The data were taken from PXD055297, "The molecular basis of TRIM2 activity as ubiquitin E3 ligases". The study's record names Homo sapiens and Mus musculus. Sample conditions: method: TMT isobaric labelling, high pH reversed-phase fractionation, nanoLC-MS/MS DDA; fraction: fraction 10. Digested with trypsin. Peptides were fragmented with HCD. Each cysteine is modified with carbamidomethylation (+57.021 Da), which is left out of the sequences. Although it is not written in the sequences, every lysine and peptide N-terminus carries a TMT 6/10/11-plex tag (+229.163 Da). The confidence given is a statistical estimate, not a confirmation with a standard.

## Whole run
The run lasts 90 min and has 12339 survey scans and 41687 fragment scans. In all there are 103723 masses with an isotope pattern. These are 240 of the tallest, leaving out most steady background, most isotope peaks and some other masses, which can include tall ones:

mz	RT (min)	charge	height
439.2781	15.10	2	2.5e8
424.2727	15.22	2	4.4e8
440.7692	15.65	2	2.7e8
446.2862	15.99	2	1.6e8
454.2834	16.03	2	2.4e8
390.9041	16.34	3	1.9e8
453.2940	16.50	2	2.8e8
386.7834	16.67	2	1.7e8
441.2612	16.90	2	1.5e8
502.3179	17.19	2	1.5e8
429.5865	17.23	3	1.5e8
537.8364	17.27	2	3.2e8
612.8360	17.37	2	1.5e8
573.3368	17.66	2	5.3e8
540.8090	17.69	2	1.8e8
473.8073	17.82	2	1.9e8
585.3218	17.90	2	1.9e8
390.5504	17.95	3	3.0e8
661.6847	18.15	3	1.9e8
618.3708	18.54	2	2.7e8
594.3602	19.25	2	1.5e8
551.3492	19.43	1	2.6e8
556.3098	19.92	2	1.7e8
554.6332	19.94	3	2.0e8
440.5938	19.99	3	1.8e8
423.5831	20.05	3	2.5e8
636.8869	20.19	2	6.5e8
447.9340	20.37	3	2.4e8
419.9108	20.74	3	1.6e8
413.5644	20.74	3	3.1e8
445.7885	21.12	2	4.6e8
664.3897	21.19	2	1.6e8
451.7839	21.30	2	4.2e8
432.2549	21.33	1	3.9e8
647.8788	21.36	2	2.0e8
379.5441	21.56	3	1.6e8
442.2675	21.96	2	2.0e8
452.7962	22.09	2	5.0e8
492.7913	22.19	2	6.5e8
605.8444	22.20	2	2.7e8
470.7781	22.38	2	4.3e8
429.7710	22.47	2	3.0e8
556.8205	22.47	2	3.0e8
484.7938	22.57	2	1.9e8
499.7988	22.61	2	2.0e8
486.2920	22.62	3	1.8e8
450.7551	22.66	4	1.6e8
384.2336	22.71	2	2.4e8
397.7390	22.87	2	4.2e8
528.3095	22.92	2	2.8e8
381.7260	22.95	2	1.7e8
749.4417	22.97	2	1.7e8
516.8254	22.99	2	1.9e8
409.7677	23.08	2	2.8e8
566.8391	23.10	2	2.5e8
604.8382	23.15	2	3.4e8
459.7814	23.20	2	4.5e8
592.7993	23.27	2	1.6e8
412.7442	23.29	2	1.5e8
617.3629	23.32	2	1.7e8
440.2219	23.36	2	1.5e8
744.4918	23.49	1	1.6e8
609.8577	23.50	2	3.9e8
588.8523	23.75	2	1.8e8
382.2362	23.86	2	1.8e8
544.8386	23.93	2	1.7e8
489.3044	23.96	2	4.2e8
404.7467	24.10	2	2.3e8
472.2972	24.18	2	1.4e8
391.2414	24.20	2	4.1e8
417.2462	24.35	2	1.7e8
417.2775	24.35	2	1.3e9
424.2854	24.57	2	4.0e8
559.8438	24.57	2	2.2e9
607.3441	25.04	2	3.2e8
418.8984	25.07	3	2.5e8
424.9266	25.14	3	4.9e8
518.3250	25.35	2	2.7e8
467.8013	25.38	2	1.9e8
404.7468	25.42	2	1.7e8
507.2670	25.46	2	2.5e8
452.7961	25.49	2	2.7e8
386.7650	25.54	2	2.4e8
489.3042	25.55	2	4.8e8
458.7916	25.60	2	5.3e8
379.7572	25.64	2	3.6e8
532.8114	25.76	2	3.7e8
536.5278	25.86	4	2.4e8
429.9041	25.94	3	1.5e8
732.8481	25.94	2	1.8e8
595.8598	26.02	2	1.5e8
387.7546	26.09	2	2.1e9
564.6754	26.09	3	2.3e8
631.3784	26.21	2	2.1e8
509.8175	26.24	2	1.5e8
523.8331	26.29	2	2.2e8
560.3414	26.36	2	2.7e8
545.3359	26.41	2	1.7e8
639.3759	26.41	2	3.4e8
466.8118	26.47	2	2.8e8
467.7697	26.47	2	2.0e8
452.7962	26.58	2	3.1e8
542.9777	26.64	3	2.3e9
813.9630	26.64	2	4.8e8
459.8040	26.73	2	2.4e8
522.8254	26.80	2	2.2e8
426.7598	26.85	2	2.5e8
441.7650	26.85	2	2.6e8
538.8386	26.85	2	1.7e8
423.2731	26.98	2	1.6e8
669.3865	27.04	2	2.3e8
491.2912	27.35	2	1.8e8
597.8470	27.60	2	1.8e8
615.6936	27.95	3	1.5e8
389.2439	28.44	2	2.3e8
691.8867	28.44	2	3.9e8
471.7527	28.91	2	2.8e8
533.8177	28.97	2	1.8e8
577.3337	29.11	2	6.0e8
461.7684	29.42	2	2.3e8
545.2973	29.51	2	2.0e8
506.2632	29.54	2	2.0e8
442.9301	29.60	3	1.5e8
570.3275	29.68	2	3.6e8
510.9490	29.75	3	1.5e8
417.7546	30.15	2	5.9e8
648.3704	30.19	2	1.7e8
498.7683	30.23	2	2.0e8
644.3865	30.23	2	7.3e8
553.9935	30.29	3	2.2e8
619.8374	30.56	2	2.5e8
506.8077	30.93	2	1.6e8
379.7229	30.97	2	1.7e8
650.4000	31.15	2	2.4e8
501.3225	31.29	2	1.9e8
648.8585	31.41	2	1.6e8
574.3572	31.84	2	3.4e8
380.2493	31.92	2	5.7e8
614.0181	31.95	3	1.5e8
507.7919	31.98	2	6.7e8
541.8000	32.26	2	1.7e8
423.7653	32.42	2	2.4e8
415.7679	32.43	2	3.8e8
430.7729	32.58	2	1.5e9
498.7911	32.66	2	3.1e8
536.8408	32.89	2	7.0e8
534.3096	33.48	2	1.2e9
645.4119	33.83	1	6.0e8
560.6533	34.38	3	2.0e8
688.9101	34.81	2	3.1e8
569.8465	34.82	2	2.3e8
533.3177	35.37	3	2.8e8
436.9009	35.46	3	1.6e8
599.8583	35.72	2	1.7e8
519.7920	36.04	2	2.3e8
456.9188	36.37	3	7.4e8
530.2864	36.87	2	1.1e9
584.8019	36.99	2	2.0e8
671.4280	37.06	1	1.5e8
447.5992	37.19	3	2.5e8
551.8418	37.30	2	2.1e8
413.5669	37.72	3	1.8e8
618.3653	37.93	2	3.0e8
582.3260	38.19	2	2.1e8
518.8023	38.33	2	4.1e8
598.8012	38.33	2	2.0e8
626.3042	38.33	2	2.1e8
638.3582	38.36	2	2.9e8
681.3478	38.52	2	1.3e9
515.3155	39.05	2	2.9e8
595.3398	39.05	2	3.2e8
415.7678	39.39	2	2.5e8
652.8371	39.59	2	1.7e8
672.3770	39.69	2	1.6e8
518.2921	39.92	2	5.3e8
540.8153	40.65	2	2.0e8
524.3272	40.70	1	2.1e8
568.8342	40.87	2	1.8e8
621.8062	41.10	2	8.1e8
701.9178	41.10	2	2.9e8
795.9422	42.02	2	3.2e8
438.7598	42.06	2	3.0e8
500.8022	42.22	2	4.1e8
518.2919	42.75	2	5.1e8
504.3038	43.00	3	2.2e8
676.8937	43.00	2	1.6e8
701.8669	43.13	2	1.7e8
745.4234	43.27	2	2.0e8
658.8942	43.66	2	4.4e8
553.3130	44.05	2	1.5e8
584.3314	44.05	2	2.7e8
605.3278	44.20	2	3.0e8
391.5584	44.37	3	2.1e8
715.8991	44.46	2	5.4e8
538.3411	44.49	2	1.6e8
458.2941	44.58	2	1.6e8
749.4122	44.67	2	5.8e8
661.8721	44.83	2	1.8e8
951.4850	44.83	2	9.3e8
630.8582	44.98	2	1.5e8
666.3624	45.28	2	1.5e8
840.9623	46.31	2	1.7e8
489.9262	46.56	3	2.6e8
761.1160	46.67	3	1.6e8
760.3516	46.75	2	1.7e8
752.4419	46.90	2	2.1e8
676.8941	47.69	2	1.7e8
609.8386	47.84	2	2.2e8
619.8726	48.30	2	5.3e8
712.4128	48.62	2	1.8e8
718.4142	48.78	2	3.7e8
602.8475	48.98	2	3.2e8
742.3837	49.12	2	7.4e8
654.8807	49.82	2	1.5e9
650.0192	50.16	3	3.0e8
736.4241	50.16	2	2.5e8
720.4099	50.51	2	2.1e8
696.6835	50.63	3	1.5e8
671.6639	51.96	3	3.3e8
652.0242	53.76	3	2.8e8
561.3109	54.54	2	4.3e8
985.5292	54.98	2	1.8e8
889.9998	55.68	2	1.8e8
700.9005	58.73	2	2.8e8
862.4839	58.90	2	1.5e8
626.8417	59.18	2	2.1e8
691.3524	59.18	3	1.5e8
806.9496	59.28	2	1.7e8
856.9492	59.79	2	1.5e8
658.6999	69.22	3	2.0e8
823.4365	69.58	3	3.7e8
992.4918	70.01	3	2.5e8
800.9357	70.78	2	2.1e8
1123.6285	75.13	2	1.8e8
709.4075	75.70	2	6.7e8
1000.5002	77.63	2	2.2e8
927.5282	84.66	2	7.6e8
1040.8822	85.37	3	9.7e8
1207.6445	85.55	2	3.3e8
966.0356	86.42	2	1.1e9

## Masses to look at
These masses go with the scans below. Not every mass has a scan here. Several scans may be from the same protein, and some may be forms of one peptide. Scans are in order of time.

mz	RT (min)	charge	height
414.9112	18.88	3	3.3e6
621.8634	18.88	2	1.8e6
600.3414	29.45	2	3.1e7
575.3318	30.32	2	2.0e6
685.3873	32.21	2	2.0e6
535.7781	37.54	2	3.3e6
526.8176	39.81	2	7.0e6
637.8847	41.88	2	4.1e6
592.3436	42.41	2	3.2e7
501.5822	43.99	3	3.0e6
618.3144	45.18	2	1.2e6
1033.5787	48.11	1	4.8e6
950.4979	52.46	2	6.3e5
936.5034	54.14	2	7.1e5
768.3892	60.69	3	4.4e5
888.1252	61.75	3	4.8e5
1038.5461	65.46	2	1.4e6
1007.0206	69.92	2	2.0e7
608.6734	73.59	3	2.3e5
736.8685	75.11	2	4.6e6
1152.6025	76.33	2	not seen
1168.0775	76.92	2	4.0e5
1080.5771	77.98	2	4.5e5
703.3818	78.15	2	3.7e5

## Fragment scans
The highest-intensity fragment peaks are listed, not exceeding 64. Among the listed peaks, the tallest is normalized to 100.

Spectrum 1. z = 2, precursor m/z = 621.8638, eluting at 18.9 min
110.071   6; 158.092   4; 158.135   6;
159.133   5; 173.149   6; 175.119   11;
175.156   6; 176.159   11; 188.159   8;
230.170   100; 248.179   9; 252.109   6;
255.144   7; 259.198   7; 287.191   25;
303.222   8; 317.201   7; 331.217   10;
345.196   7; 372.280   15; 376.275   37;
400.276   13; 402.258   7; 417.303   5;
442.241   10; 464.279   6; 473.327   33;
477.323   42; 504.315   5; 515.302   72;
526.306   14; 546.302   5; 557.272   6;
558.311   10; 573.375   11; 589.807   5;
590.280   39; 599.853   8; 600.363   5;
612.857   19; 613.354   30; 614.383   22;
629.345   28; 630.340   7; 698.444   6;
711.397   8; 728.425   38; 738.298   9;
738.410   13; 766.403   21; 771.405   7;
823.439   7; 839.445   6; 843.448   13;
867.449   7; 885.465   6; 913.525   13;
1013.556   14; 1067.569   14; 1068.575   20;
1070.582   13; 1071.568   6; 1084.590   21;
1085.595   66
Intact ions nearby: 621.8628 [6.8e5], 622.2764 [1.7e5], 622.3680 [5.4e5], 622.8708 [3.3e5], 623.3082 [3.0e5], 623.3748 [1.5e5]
Interpreted peaks: 110.071: immonium H; 230.170: intact tag; 259.198: a1; 287.191: b1; 372.280: a2; 376.275: y1; 400.276: b2; 477.323: y2; 515.302: b3; 612.857: parent-H2O(2+); 613.354: parent-NH3(2+); 614.383: y3; 629.345: b4; 711.397: y4-NH3; 728.425: y4; 738.410: a5; 766.403: b5; 843.448: y5; 867.449: b6
Candidate: GIDNHTK
Certainty: 99%
Not ruled out: none
Source protein: Serine/threonine-protein kinase 25 (Stk25, Q9Z2W1)

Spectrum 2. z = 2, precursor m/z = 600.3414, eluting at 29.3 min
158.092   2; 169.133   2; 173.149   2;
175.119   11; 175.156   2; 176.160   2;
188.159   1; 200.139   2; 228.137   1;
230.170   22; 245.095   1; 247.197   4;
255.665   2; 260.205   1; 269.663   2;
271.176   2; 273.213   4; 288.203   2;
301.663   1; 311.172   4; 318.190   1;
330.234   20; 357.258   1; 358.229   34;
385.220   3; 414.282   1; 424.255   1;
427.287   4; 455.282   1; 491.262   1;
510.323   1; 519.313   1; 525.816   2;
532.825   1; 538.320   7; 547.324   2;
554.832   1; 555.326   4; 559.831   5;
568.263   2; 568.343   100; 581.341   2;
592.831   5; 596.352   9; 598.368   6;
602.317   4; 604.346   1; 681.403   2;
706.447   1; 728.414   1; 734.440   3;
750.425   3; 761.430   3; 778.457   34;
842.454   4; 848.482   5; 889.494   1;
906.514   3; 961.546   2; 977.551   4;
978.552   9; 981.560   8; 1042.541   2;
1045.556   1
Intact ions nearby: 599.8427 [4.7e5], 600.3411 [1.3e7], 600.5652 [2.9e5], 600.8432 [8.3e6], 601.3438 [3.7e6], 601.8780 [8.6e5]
Interpreted peaks: 158.092: y1-NH3; 175.119: y1; 230.170: intact tag; 271.176: y2-NH3; 288.203: y2; 311.172: internal PVN; 330.234: a1; 358.229: b1; 385.220: y3-NH3; 424.255: internal PVNI; 427.287: a2; 455.282: b2; 538.320: b3-CH4SO; 568.343: parent-CH4SO(2+); 581.341: y5-NH3; 598.368: y5; 602.317: b3; 681.403: y6-CH4SO; 734.440: b5-CH4SO; 778.457: y7-CH4SO; 842.454: y7; 848.482: b6-CH4SO
Candidate: QPM(ox)PVNIR
Certainty: 99%
Not ruled out: none
Source protein: Chromatin target of PRMT1 protein (Chtop, Q9CY57)

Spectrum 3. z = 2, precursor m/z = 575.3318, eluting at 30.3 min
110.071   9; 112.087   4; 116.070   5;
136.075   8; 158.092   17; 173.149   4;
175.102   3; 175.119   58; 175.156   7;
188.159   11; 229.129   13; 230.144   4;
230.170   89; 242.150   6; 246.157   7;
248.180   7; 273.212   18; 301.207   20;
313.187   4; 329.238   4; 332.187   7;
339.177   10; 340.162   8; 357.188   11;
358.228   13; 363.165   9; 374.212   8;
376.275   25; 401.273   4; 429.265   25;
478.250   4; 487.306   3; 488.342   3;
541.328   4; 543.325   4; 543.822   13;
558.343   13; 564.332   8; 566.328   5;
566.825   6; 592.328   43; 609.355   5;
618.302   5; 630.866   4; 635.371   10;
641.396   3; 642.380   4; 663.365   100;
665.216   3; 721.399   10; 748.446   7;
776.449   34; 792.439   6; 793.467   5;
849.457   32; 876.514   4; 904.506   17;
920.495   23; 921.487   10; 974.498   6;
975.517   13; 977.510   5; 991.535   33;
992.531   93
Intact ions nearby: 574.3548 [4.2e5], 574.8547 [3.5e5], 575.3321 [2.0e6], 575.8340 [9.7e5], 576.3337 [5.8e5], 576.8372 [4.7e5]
Interpreted peaks: 112.087: immonium R-NH3; 136.075: immonium Y; 158.092: y1-NH3; 175.119: y1; 229.129: y2-NH3; 230.170: intact tag; 242.150: internal IQ; 246.157: y2; 273.212: a1; 301.207: b1; 313.187: internal AIQ; 357.188: y3-NH3; 358.228: b2; 363.165: internal GAYA; 374.212: y3; 401.273: a3; 429.265: b3; 564.332: a4; 566.328: parent-H2O(2+); 566.825: parent-H2O(2+) isotope; 592.328: b4; 635.371: a5; 663.365: b5; 721.399: y6; 776.449: b6; 792.439: y7; 849.457: y8; 876.514: a7; 904.506: b7
Candidate: AGAYAIQAR
Certainty: 99%
Not ruled out: none
Source protein: Uncharacterized protein (1810009N02Rik, Q9D927)

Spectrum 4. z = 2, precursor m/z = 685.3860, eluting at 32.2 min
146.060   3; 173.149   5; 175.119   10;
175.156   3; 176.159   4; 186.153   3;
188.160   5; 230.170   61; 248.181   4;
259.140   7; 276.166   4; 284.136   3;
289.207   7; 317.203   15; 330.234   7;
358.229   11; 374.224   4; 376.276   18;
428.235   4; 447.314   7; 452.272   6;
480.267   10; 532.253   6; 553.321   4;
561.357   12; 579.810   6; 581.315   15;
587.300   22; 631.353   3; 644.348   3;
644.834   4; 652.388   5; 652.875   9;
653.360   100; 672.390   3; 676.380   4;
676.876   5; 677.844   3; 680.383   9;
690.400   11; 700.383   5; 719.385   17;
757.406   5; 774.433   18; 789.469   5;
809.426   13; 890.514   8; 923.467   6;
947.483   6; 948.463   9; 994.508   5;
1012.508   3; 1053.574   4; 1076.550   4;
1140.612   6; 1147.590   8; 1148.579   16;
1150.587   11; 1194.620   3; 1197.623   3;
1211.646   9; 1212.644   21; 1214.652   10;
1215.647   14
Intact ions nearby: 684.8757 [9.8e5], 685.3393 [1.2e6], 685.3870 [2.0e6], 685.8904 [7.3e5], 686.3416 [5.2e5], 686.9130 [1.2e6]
Interpreted peaks: 230.170: intact tag; 289.207: a1; 317.203: b1; 376.276: y1; 447.314: y2; 452.272: a2; 480.267: b2; 553.321: a3; 561.357: y3; 581.315: b3; 652.388: a4; 672.390: y4-H2O; 676.380: parent-H2O(2+); 676.876: parent-NH3(2+); 680.383: b4; 690.400: y4; 789.469: y5; 809.426: b5; 890.514: y6; 923.467: b6; 994.508: b7; 1053.574: y7
Candidate: SYTVENAK
Certainty: 99%
Not ruled out: none
Source protein: Tryptophan--tRNA ligase, cytoplasmic (Wars1, P32921)

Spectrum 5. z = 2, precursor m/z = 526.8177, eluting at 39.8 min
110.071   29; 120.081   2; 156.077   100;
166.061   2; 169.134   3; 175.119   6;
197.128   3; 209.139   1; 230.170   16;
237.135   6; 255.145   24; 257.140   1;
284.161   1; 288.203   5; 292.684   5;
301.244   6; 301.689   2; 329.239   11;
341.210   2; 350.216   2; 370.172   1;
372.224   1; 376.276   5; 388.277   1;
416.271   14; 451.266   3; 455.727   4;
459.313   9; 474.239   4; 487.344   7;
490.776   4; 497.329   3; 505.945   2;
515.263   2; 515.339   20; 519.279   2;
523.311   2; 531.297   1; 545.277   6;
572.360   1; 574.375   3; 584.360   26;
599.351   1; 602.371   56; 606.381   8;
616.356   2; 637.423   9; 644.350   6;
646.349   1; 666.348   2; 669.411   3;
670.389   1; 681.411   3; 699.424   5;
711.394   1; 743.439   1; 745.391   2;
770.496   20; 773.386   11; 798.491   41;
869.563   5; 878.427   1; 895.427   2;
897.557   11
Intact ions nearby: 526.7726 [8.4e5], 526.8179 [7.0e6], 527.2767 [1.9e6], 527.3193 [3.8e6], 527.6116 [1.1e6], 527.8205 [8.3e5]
Interpreted peaks: 110.071: immonium H; 156.077: y1; 169.134: internal PV-CO; 197.128: internal PV; 230.170: intact tag; 237.135: y2-H2O; 255.145: y2; 284.161: internal VSP; 301.244: a1; 329.239: b1; 388.277: a2; 416.271: b2; 451.266: y4; 487.344: a3; 497.329: b3-H2O; 515.339: b3; 574.375: a4; 584.360: b4-H2O; 602.371: b4; 681.411: b5-H2O; 699.424: b5; 770.496: a6; 798.491: b6; 869.563: a7; 897.557: b7
Candidate: VSVSPVVH
Certainty: 99%
Not ruled out: none
Source protein: Heterogeneous nuclear ribonucleoprotein L-like (Hnrnpll, Q921F4)

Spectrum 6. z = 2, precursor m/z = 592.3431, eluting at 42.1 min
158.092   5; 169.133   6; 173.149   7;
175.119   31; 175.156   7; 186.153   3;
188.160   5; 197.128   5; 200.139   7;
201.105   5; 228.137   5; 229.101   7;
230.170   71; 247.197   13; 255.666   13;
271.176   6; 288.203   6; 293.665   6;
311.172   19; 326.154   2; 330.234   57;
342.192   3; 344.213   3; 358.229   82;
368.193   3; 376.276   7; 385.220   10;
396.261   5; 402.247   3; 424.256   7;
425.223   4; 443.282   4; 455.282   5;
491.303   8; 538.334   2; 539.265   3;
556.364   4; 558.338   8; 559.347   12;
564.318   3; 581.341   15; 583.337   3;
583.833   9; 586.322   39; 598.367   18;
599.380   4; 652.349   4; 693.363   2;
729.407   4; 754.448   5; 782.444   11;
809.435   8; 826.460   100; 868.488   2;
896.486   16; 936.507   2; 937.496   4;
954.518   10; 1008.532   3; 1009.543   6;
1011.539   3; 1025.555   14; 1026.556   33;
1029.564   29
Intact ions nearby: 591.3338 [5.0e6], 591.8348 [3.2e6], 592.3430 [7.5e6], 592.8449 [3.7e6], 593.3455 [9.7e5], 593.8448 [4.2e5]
Against scan 2, the neutral mass is about 16.00 Da lighter. The peaks in common include scan 2's b1, b2, y1, y2 and y5. Shifted by that mass: that scan's b3 to 586.322, y7 to 826.460.
Interpreted peaks: 158.092: y1-NH3; 169.133: internal PV-CO; 175.119: y1; 197.128: internal PV; 201.105: internal PM-CO; 229.101: internal PM; 230.170: intact tag; 271.176: y2-NH3; 288.203: y2; 311.172: internal PVN; 326.154: internal PMP; 330.234: a1; 358.229: b1; 385.220: y3-NH3; 402.247: y3; 424.256: internal PVNI; 425.223: internal PMPV; 455.282: b2; 539.265: internal PMPVN; 581.341: y5-NH3; 583.337: parent-H2O(2+); 583.833: parent-NH3(2+); 586.322: b3; 598.367: y5; 652.349: internal PMPVNI; 729.407: y6; 754.448: a5; 782.444: b5; 809.435: y7-NH3; 826.460: y7; 868.488: a6; 896.486: b6
Candidate: QPMPVNIR
Certainty: 99%
Not ruled out: none
Source protein: Chromatin target of PRMT1 protein (Chtop, Q9CY57)

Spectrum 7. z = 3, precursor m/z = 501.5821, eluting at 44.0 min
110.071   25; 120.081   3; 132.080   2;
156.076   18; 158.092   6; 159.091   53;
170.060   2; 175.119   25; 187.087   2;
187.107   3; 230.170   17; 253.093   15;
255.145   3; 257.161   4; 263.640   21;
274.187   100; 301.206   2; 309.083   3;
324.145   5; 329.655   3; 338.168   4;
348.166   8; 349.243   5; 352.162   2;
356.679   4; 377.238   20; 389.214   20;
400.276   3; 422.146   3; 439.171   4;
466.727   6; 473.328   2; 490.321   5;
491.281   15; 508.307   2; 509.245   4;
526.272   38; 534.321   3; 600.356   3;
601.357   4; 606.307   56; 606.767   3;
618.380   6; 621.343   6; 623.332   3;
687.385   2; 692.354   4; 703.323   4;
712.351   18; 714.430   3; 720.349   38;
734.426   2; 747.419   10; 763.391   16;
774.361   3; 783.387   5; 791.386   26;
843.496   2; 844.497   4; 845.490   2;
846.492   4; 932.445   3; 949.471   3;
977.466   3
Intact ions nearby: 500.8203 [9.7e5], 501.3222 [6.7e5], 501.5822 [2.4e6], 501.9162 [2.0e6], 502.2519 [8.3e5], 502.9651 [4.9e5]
Interpreted peaks: 110.071: immonium H; 120.081: immonium F; 158.092: y1-NH3; 159.091: immonium W; 175.119: y1; 230.170: intact tag; 253.093: internal HD; 257.161: y2-NH3; 263.640: y4(2+); 274.187: y2; 324.145: internal WH; 348.166: y5-NH3(2+); 349.243: a1; 352.162: internal HDV; 356.679: y5(2+); 377.238: b1; 389.214: y3; 439.171: internal WHD; 491.281: b2; 509.245: y4-NH3; 526.272: y4; 606.307: b3; 606.767: b8-NH3(2+); 692.354: a4; 703.323: b4-NH3; 712.351: y5; 720.349: b4; 763.391: a5; 774.361: b5-NH3; 783.387: y6; 791.386: b5; 949.471: a6; 977.466: b6
Candidate: FNDNAWHDVR
Certainty: 99%
Not ruled out: none
Source protein: Neurexin-2 (Nrxn2, E9Q7X7)

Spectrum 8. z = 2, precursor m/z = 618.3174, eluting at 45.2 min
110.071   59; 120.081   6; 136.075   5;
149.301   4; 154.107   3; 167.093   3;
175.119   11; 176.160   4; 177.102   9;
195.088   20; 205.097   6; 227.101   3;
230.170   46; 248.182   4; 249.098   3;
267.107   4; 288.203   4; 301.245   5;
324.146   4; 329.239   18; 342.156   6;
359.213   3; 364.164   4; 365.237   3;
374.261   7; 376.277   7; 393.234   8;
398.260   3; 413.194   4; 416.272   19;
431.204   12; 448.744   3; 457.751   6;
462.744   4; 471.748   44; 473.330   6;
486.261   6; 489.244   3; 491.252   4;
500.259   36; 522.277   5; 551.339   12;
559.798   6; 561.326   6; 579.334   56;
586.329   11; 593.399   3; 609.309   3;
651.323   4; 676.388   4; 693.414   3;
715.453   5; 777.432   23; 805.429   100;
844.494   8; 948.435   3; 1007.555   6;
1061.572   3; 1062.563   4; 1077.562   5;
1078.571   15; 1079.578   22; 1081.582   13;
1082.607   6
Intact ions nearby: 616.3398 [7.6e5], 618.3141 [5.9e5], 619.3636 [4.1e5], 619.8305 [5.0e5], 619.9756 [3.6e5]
Interpreted peaks: 110.071: immonium H; 120.081: immonium F; 136.075: immonium Y; 167.093: internal HG-CO; 177.102: internal GF-CO; 195.088: internal HG; 205.097: internal GF; 227.101: internal PE; 230.170: intact tag; 249.098: internal EH-H2O; 267.107: internal EH; 301.245: a1; 329.239: b1; 342.156: internal HGF; 364.164: internal PEH; 398.260: b2-H2O; 413.194: y4-H2O; 416.272: b2; 431.204: y4; 462.744: b6-H2O(2+); 471.748: b6(2+); 491.252: b7-H2O(2+); 500.259: b7(2+); 551.339: a3; 561.326: b3-H2O; 579.334: b3; 609.309: parent-H2O(2+); 676.388: b4; 777.432: a5; 805.429: b5
Candidate: VSYPEHGFA
Certainty: 98%
Not ruled out: none
Source protein: Type 2 phosphatidylinositol 4,5-bisphosphate 4-phosphatase (Pip4p2, Q9CZX7)

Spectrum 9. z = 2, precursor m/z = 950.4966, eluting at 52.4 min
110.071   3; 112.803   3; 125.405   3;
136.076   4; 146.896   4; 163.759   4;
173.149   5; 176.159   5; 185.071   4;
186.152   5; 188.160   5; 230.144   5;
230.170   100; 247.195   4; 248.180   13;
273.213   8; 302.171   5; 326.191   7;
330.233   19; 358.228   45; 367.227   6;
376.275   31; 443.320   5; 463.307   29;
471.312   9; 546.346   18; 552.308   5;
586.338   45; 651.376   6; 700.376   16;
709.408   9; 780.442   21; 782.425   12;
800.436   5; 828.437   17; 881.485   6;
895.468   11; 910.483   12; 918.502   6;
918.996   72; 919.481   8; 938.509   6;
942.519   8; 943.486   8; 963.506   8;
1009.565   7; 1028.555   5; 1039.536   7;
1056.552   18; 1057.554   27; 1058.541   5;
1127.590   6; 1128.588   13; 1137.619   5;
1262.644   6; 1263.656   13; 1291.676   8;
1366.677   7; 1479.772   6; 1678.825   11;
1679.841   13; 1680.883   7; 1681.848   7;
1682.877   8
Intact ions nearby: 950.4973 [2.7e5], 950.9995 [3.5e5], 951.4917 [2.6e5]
Interpreted peaks: 136.076: immonium Y; 230.170: intact tag; 330.233: a1; 358.228: b1; 376.275: y1; 443.320: a2; 463.307: y2; 471.312: b2; 546.346: y3-CH4SO; 586.338: b3; 700.376: b4; 709.408: y4-CH4SO; 780.442: y5-CH4SO; 828.437: b5; 895.468: y6-CH4SO; 918.502: parent-CH4SO(2+); 1028.555: a7; 1056.552: b7; 1127.590: b8
Candidate: QLDNQLDAYM(ox)SK
Certainty: 99%
Not ruled out: none
Source protein: Chromatin target of PRMT1 protein (Chtop, Q9CY57)

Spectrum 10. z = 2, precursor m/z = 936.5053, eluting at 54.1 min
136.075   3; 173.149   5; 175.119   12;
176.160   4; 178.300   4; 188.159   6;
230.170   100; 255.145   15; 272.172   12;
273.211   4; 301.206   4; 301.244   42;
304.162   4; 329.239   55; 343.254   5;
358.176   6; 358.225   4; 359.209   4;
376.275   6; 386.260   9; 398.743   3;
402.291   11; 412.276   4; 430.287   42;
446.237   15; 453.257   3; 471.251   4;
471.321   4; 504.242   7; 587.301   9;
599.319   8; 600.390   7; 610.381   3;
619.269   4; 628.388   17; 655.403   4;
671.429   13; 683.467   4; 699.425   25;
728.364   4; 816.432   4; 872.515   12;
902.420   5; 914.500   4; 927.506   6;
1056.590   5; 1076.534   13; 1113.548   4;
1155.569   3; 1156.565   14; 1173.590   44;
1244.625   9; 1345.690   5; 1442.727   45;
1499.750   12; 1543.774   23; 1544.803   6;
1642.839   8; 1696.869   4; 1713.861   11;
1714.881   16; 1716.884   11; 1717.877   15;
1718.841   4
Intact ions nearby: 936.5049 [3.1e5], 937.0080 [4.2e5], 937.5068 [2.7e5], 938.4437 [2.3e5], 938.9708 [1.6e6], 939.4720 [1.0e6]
Interpreted peaks: 136.075: immonium Y; 175.119: y1; 230.170: intact tag; 255.145: y2-NH3; 272.172: y2; 301.244: a1; 329.239: b1; 358.176: internal PPY; 402.291: a2; 412.276: b2-H2O; 430.287: b2; 446.237: y4; 587.301: y10(2+); 599.319: internal PPYLQ; 600.390: a4; 610.381: b4-H2O; 628.388: b4; 671.429: a5; 699.425: b5; 728.364: internal PPYLQE; 927.506: parent-H2O(2+); 1056.590: b8; 1076.534: y9; 1155.569: y10-H2O; 1156.565: y10-NH3; 1173.590: y10; 1244.625: y11; 1345.690: y12; 1442.727: y13; 1543.774: y14
Candidate: VTPTAPPYLQESSPR
Certainty: 99%
Not ruled out: none
Source protein: Type 2 phosphatidylinositol 4,5-bisphosphate 4-phosphatase (Pip4p2, Q9CZX7)

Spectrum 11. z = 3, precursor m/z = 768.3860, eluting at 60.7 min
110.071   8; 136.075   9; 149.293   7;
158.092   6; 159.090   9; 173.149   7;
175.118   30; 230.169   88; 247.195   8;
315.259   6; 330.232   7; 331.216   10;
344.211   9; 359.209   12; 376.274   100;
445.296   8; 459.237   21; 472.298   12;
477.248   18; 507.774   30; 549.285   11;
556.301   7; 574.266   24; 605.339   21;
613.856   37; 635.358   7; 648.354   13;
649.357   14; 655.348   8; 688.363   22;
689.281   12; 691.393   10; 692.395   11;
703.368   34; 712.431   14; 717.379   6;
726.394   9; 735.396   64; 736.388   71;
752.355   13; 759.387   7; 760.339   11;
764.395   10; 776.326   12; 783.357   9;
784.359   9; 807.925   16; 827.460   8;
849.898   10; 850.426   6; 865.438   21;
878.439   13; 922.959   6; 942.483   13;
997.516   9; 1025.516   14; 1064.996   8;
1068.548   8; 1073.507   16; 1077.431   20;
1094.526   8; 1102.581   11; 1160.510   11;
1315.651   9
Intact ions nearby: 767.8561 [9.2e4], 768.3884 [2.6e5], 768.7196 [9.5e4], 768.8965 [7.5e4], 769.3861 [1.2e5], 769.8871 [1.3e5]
Interpreted peaks: 136.075: immonium Y; 158.092: y1-NH3; 159.090: immonium W; 175.118: y1; 230.169: intact tag; 344.211: b1; 459.237: b2; 574.266: b3; 605.339: y5; 613.856: y8(2+); 689.281: b4; 776.326: b5; 807.925: y11(2+); 849.898: b10(2+); 865.438: y12(2+); 922.959: y13(2+); 1064.996: b14(2+); 1077.431: b7
Candidate: NDN(deam)DSWDYTKPYLGR
Certainty: 99%
Not ruled out: none
Source protein: Heterogeneous nuclear ribonucleoprotein L-like (Hnrnpll, Q921F4)

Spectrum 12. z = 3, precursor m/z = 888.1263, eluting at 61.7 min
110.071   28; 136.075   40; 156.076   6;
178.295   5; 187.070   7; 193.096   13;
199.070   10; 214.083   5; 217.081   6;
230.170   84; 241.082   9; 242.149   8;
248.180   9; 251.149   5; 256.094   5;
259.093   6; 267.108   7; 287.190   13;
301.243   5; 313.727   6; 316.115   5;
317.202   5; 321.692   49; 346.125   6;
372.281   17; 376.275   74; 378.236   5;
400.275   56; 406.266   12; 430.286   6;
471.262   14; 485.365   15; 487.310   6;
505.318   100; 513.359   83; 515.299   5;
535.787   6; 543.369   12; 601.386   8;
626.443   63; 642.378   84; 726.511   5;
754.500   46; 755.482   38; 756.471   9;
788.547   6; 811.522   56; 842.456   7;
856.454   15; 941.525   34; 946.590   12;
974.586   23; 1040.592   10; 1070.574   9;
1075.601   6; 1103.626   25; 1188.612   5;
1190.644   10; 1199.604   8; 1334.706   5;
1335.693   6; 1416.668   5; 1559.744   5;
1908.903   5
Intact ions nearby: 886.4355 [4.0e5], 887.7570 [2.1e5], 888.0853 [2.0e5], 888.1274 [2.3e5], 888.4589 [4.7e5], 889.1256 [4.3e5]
Interpreted peaks: 110.071: immonium H; 136.075: immonium Y; 187.070: internal EG; 199.070: internal ES-H2O; 217.081: internal ES; 230.170: intact tag; 241.082: internal EE-H2O; 242.149: internal LQ; 251.149: internal IH; 259.093: internal EE; 267.108: internal HE; 287.190: b1; 316.115: internal EEG; 321.692: y3(2+); 346.125: internal SEE; 372.281: a2; 376.275: y1; 378.236: y4(2+); 400.275: b2; 471.262: y6(2+); 485.365: a3; 487.310: y2-H2O; 505.318: y2; 513.359: b3; 535.787: y7(2+); 626.443: b4; 642.378: y3; 726.511: a5; 754.500: b5; 811.522: b6; 941.525: y6; 946.590: a7; 974.586: b7; 1070.574: y7; 1103.626: b8; 1199.604: y8; 1334.706: b11; 1559.744: y12
Candidate: GLILQGYESGSEEEGEIHEK
Certainty: 99%
Not ruled out: none
Source protein: Serine/threonine-protein kinase PRP4 homolog (Prp4k, Q61136)

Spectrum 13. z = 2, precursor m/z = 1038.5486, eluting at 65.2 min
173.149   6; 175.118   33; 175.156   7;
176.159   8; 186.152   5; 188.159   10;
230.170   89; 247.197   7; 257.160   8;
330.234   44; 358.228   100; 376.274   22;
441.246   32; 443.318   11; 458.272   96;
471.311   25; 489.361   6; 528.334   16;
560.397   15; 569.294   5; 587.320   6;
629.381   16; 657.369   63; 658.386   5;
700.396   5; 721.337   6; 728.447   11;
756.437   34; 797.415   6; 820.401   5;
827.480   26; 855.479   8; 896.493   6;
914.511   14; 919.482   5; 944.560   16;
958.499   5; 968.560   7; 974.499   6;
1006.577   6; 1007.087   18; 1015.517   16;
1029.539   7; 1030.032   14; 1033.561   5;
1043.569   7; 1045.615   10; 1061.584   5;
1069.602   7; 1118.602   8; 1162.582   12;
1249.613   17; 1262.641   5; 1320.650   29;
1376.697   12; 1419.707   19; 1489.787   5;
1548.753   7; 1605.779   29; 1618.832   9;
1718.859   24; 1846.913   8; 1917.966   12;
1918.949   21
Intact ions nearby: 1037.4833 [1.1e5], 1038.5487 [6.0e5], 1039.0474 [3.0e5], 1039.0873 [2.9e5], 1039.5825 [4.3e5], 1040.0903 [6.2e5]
Interpreted peaks: 175.118: y1; 230.170: intact tag; 257.160: y2-NH3; 330.234: a1; 358.228: b1; 441.246: y4-NH3; 443.318: a2; 458.272: y4; 471.311: b2; 528.334: b3; 569.294: y5-H2O; 587.320: y5; 629.381: a4; 657.369: b4; 700.396: y6; 728.447: a5; 756.437: b5; 797.415: y7-NH3; 827.480: b6; 896.493: b7-H2O; 914.511: b7; 958.499: y9; 1015.517: y10; 1029.539: parent-H2O(2+); 1030.032: parent-NH3(2+); 1043.569: b8-H2O; 1061.584: b8; 1118.602: b9; 1162.582: y11; 1249.613: y12; 1262.641: b11; 1320.650: y13; 1376.697: b12; 1419.707: y14; 1489.787: b13; 1548.753: y15; 1605.779: y16; 1618.832: b14; 1718.859: y17
Candidate: QLGEVASFGGSNIEPSVR
Certainty: 99%
Not ruled out: none
Source protein: Dystrophin (Dmd, P11531)

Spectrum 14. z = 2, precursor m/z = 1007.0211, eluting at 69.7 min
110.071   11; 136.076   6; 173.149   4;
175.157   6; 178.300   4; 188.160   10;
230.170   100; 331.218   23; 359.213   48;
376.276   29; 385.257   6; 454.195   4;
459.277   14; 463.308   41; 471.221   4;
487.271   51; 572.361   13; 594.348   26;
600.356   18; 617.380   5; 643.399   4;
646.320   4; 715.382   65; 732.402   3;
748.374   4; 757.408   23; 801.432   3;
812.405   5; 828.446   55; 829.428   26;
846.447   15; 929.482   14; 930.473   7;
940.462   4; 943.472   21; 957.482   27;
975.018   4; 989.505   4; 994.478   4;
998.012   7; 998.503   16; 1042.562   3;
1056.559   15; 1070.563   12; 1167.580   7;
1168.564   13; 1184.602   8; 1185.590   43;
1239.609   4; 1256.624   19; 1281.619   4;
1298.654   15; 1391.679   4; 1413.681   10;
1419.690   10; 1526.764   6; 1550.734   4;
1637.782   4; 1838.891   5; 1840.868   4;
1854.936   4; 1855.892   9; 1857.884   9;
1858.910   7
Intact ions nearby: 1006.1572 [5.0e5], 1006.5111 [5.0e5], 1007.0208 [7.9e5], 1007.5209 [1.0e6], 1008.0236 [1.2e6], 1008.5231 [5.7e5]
Interpreted peaks: 136.076: immonium Y; 230.170: intact tag; 331.218: a1; 359.213: b1; 376.276: y1; 459.277: a2; 463.308: y2; 471.221: internal QLDN; 487.271: b2; 572.361: a3; 594.348: y3; 600.356: b3; 715.382: b4; 757.408: y4; 801.432: a5; 812.405: b5-NH3; 828.446: y5; 829.428: b5; 929.482: a6; 940.462: b6-NH3; 943.472: y6; 957.482: b6; 998.012: parent-H2O(2+); 998.503: parent-NH3(2+); 1056.559: y7; 1070.563: b7; 1167.580: b8-H2O; 1168.564: b8-NH3; 1184.602: y8; 1185.590: b8; 1239.609: b9-NH3; 1256.624: b9; 1281.619: y9-NH3; 1298.654: y9; 1413.681: y10; 1419.690: b10; 1526.764: y11; 1550.734: b11; 1637.782: b12
Candidate: EQLDNQLDAYMSK
Certainty: 99%
Not ruled out: none
Source protein: Chromatin target of PRMT1 protein (Chtop, Q9CY57)

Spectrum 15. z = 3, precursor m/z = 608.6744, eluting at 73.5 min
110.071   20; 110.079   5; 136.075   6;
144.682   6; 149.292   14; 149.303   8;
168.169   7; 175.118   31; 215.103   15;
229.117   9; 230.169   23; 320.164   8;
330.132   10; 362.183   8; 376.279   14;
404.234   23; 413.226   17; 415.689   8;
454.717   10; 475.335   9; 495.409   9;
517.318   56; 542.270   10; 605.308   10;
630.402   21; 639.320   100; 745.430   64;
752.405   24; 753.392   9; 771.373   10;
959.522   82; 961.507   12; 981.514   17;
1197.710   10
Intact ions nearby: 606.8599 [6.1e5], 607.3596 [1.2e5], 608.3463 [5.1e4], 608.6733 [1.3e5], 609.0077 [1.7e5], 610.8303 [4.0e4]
Interpreted peaks: 110.071: immonium H; 175.118: y1; 215.103: internal DV; 229.117: internal ID; 230.169: intact tag; 320.164: y5(2+); 330.132: internal DVD; 404.234: b2; 413.226: y3; 517.318: b3; 542.270: y4; 630.402: b4; 639.320: y5; 745.430: b5; 752.405: y6; 959.522: b7
Candidate: SSIIDVDILPETHR
Certainty: 99%
Not ruled out: none
Source protein: Partitioning defective 6 homolog gamma (Pard6g, Q9JK84) (or a close relative)

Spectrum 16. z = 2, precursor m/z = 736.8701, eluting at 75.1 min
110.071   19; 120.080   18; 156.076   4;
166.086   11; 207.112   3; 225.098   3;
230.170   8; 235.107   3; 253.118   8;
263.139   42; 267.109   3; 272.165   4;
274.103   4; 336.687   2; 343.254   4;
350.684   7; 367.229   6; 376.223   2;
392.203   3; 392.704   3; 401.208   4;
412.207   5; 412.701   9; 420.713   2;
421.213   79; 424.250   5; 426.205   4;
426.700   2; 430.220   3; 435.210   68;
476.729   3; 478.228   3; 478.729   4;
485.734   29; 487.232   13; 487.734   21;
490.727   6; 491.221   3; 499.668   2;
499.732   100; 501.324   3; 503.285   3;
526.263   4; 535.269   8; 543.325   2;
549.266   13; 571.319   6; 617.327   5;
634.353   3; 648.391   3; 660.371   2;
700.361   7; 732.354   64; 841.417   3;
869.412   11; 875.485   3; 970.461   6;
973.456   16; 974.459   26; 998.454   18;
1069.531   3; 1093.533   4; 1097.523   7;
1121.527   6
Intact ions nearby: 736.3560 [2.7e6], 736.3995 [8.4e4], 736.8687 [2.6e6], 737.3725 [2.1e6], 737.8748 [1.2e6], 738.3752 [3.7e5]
Interpreted peaks: 110.071: immonium H; 120.080: immonium F; 166.086: y1; 230.170: intact tag; 263.139: y2; 267.109: internal HE; 343.254: b1; 376.223: y3; 426.205: b5-H2O(2+); 426.700: b5-NH3(2+); 435.210: b5(2+); 476.729: y8-H2O(2+); 485.734: y8(2+); 490.727: b6-H2O(2+); 491.221: b6-NH3(2+); 499.732: b6(2+); 503.285: b2; 549.266: b7(2+); 617.327: b3; 732.354: b4; 841.417: a5; 869.412: b5; 970.461: y8; 998.454: b6; 1069.531: a7; 1097.523: b7
Candidate: LCNDHEVLPF
Certainty: 99%
Not ruled out: none
Source protein: Heterogeneous nuclear ribonucleoprotein L-like (Hnrnpll, Q921F4)

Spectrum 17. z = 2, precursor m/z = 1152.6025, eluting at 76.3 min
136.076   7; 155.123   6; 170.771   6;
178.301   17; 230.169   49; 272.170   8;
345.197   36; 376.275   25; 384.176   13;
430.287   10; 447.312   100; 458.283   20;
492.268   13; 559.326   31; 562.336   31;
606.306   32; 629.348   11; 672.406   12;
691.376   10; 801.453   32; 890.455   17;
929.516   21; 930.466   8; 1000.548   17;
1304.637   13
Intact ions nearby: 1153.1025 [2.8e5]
Interpreted peaks: 136.076: immonium Y; 230.169: intact tag; 345.197: b1; 376.275: y1; 430.287: a2; 447.312: y2; 458.283: b2; 559.326: b3; 562.336: y3; 672.406: b4; 691.376: y4; 801.453: b5; 929.516: b6; 1000.548: b7; 1304.637: y9
Candidate: DLTLEQAYSYTVEN(deam)AK
Certainty: 99%
Not ruled out: none
Source protein: Tryptophan--tRNA ligase, cytoplasmic (Wars1, P32921)

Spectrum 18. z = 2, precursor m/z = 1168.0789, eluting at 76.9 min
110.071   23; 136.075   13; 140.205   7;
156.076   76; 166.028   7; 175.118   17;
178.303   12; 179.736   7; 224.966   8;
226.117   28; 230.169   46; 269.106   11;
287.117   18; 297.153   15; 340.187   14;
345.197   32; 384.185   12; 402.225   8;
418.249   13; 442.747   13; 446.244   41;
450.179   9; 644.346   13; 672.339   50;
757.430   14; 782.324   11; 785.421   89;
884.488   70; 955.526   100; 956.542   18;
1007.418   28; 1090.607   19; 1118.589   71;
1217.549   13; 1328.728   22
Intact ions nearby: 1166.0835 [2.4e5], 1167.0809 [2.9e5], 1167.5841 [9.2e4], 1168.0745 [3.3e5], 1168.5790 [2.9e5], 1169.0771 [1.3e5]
Interpreted peaks: 110.071: immonium H; 136.075: immonium Y; 156.076: y1; 226.117: internal PQ; 230.169: intact tag; 269.106: y2-H2O; 287.117: y2; 297.153: internal PQA; 340.187: internal PEL; 345.197: b1; 384.185: internal PQAS; 418.249: a2; 446.244: b2; 450.179: y3; 644.346: a4; 672.339: b4; 757.430: a5; 785.421: b5; 884.488: b6; 955.526: b7; 1007.418: y9; 1118.589: b8; 1217.549: y11; 1328.728: b10
Candidate: DTPELVAYPLPQASSSYMH
Certainty: 99%
Not ruled out: none
Source protein: Heterogeneous nuclear ribonucleoprotein L-like (Hnrnpll, Q921F4)

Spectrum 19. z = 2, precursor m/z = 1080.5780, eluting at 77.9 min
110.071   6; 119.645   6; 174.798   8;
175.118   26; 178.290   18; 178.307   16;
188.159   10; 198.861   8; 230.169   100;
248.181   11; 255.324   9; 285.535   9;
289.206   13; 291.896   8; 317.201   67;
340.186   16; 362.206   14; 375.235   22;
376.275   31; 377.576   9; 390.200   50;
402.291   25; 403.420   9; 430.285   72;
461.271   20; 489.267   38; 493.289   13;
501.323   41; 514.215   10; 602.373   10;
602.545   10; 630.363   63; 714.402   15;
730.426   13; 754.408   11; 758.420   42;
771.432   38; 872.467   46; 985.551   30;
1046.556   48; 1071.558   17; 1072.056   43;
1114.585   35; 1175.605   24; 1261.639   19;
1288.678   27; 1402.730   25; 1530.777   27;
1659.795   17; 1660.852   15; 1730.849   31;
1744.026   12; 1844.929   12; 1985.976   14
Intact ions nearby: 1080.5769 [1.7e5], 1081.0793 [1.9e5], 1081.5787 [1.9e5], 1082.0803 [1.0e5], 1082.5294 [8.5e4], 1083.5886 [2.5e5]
Interpreted peaks: 175.118: y1; 230.169: intact tag; 289.206: a1; 317.201: b1; 340.186: internal PLE; 375.235: y3; 390.200: internal LEF; 402.291: a2; 430.285: b2; 501.323: b3; 602.373: a4; 630.363: b4; 714.402: y6; 730.426: a5; 754.408: y7-NH3; 758.420: b5; 771.432: y7; 872.467: b6; 985.551: b7; 1046.556: y9; 1071.558: parent-H2O(2+); 1072.056: parent-NH3(2+); 1114.585: b8; 1175.605: y10; 1261.639: b9; 1288.678: y11; 1402.730: y12; 1530.777: y13; 1730.849: y15
Candidate: SLAEQNLEFQGPLEISR
Certainty: 99%
Not ruled out: none
Source protein: Vacuolar protein sorting-associated protein 37C (Vps37c, Q8R105)

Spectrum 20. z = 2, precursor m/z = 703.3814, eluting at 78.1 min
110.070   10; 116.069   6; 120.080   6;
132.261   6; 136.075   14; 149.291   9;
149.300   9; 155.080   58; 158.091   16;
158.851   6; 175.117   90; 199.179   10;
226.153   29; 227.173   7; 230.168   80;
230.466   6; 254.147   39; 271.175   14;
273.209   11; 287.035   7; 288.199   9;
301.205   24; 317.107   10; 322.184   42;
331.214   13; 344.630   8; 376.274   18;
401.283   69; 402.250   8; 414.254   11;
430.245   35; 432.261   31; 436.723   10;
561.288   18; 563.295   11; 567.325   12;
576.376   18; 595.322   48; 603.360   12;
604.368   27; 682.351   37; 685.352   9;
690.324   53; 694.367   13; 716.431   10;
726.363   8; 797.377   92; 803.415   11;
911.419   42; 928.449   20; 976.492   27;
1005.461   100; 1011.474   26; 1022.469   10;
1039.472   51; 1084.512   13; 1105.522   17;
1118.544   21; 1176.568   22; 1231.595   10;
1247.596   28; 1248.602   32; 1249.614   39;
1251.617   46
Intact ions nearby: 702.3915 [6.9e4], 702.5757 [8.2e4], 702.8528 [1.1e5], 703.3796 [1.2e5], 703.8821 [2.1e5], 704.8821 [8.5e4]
Interpreted peaks: 158.091: y1-NH3; 175.117: y1; 230.168: intact tag; 271.175: y2-NH3; 273.209: a1; 288.199: y2; 301.205: b1; 401.283: y3; 402.250: a2; 430.245: b2; 561.288: b3; 690.324: b4; 694.367: parent-H2O(2+); 716.431: y6; 803.415: b5; 976.492: y8; 1005.461: b7; 1118.544: b8
Candidate: AEMELSDLIR
Certainty: 99%
Not ruled out: none
Source protein: Polycystin-2 (Pkd2, O35245)

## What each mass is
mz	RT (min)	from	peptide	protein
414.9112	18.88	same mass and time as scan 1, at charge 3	GIDNHTK	Stk25
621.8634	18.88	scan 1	GIDNHTK	Stk25
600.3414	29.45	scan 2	QPM(ox)PVNIR	Chtop
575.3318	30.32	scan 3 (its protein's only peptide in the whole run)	AGAYAIQAR	Uncharacterized protein (Q9D927) (rests on one peptide)
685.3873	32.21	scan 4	SYTVENAK	Wars1
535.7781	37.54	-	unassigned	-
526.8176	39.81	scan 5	VSVSPVVH	Hnrnpll
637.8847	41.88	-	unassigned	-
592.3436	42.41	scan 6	QPMPVNIR	Chtop
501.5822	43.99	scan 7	FNDNAWHDVR	Nrxn2
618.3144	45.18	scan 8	VSYPEHGFA	Pip4p2
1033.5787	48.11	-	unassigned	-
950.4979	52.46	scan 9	QLDNQLDAYM(ox)SK	Chtop
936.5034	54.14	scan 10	VTPTAPPYLQESSPR	Pip4p2
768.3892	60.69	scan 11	NDN(deam)DSWDYTKPYLGR	Hnrnpll
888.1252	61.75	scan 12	GLILQGYESGSEEEGEIHEK	Prp4k
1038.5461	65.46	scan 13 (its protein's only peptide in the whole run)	QLGEVASFGGSNIEPSVR	Dmd (rests on one peptide)
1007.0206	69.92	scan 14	EQLDNQLDAYMSK	Chtop
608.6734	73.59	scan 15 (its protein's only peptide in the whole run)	SSIIDVDILPETHR	Pard6g (or a close relative) (rests on one peptide)
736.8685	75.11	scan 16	LCNDHEVLPF	Hnrnpll
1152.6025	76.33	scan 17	DLTLEQAYSYTVEN(deam)AK	Wars1
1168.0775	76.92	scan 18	DTPELVAYPLPQASSSYMH	Hnrnpll
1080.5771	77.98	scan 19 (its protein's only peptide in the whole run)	SLAEQNLEFQGPLEISR	Vps37c (rests on one peptide)
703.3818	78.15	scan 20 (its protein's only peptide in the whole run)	AEMELSDLIR	Pkd2 (rests on one peptide)

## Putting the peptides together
- Scans 2, 6, 9 and 14: 3 peptides of Chromatin target of PRMT1 protein (Chtop, Q9CY57). These scans cover residues 31-38 and 215-227 of its 249 residues.
- Scans 4 and 17: 2 peptides of Tryptophan--tRNA ligase, cytoplasmic (Wars1, P32921). These scans cover residues 209-224 of its 481 residues.
- Scans 5, 11, 16 and 18: 4 peptides of Heterogeneous nuclear ribonucleoprotein L-like (Hnrnpll, Q921F4). These scans cover residues 121-128, 301-315, 359-377 and 522-531 of its 591 residues.
- Scans 8 and 10: 2 peptides of Type 2 phosphatidylinositol 4,5-bisphosphate 4-phosphatase (Pip4p2, Q9CZX7). These scans cover residues 21-35 and 249-257 of its 257 residues.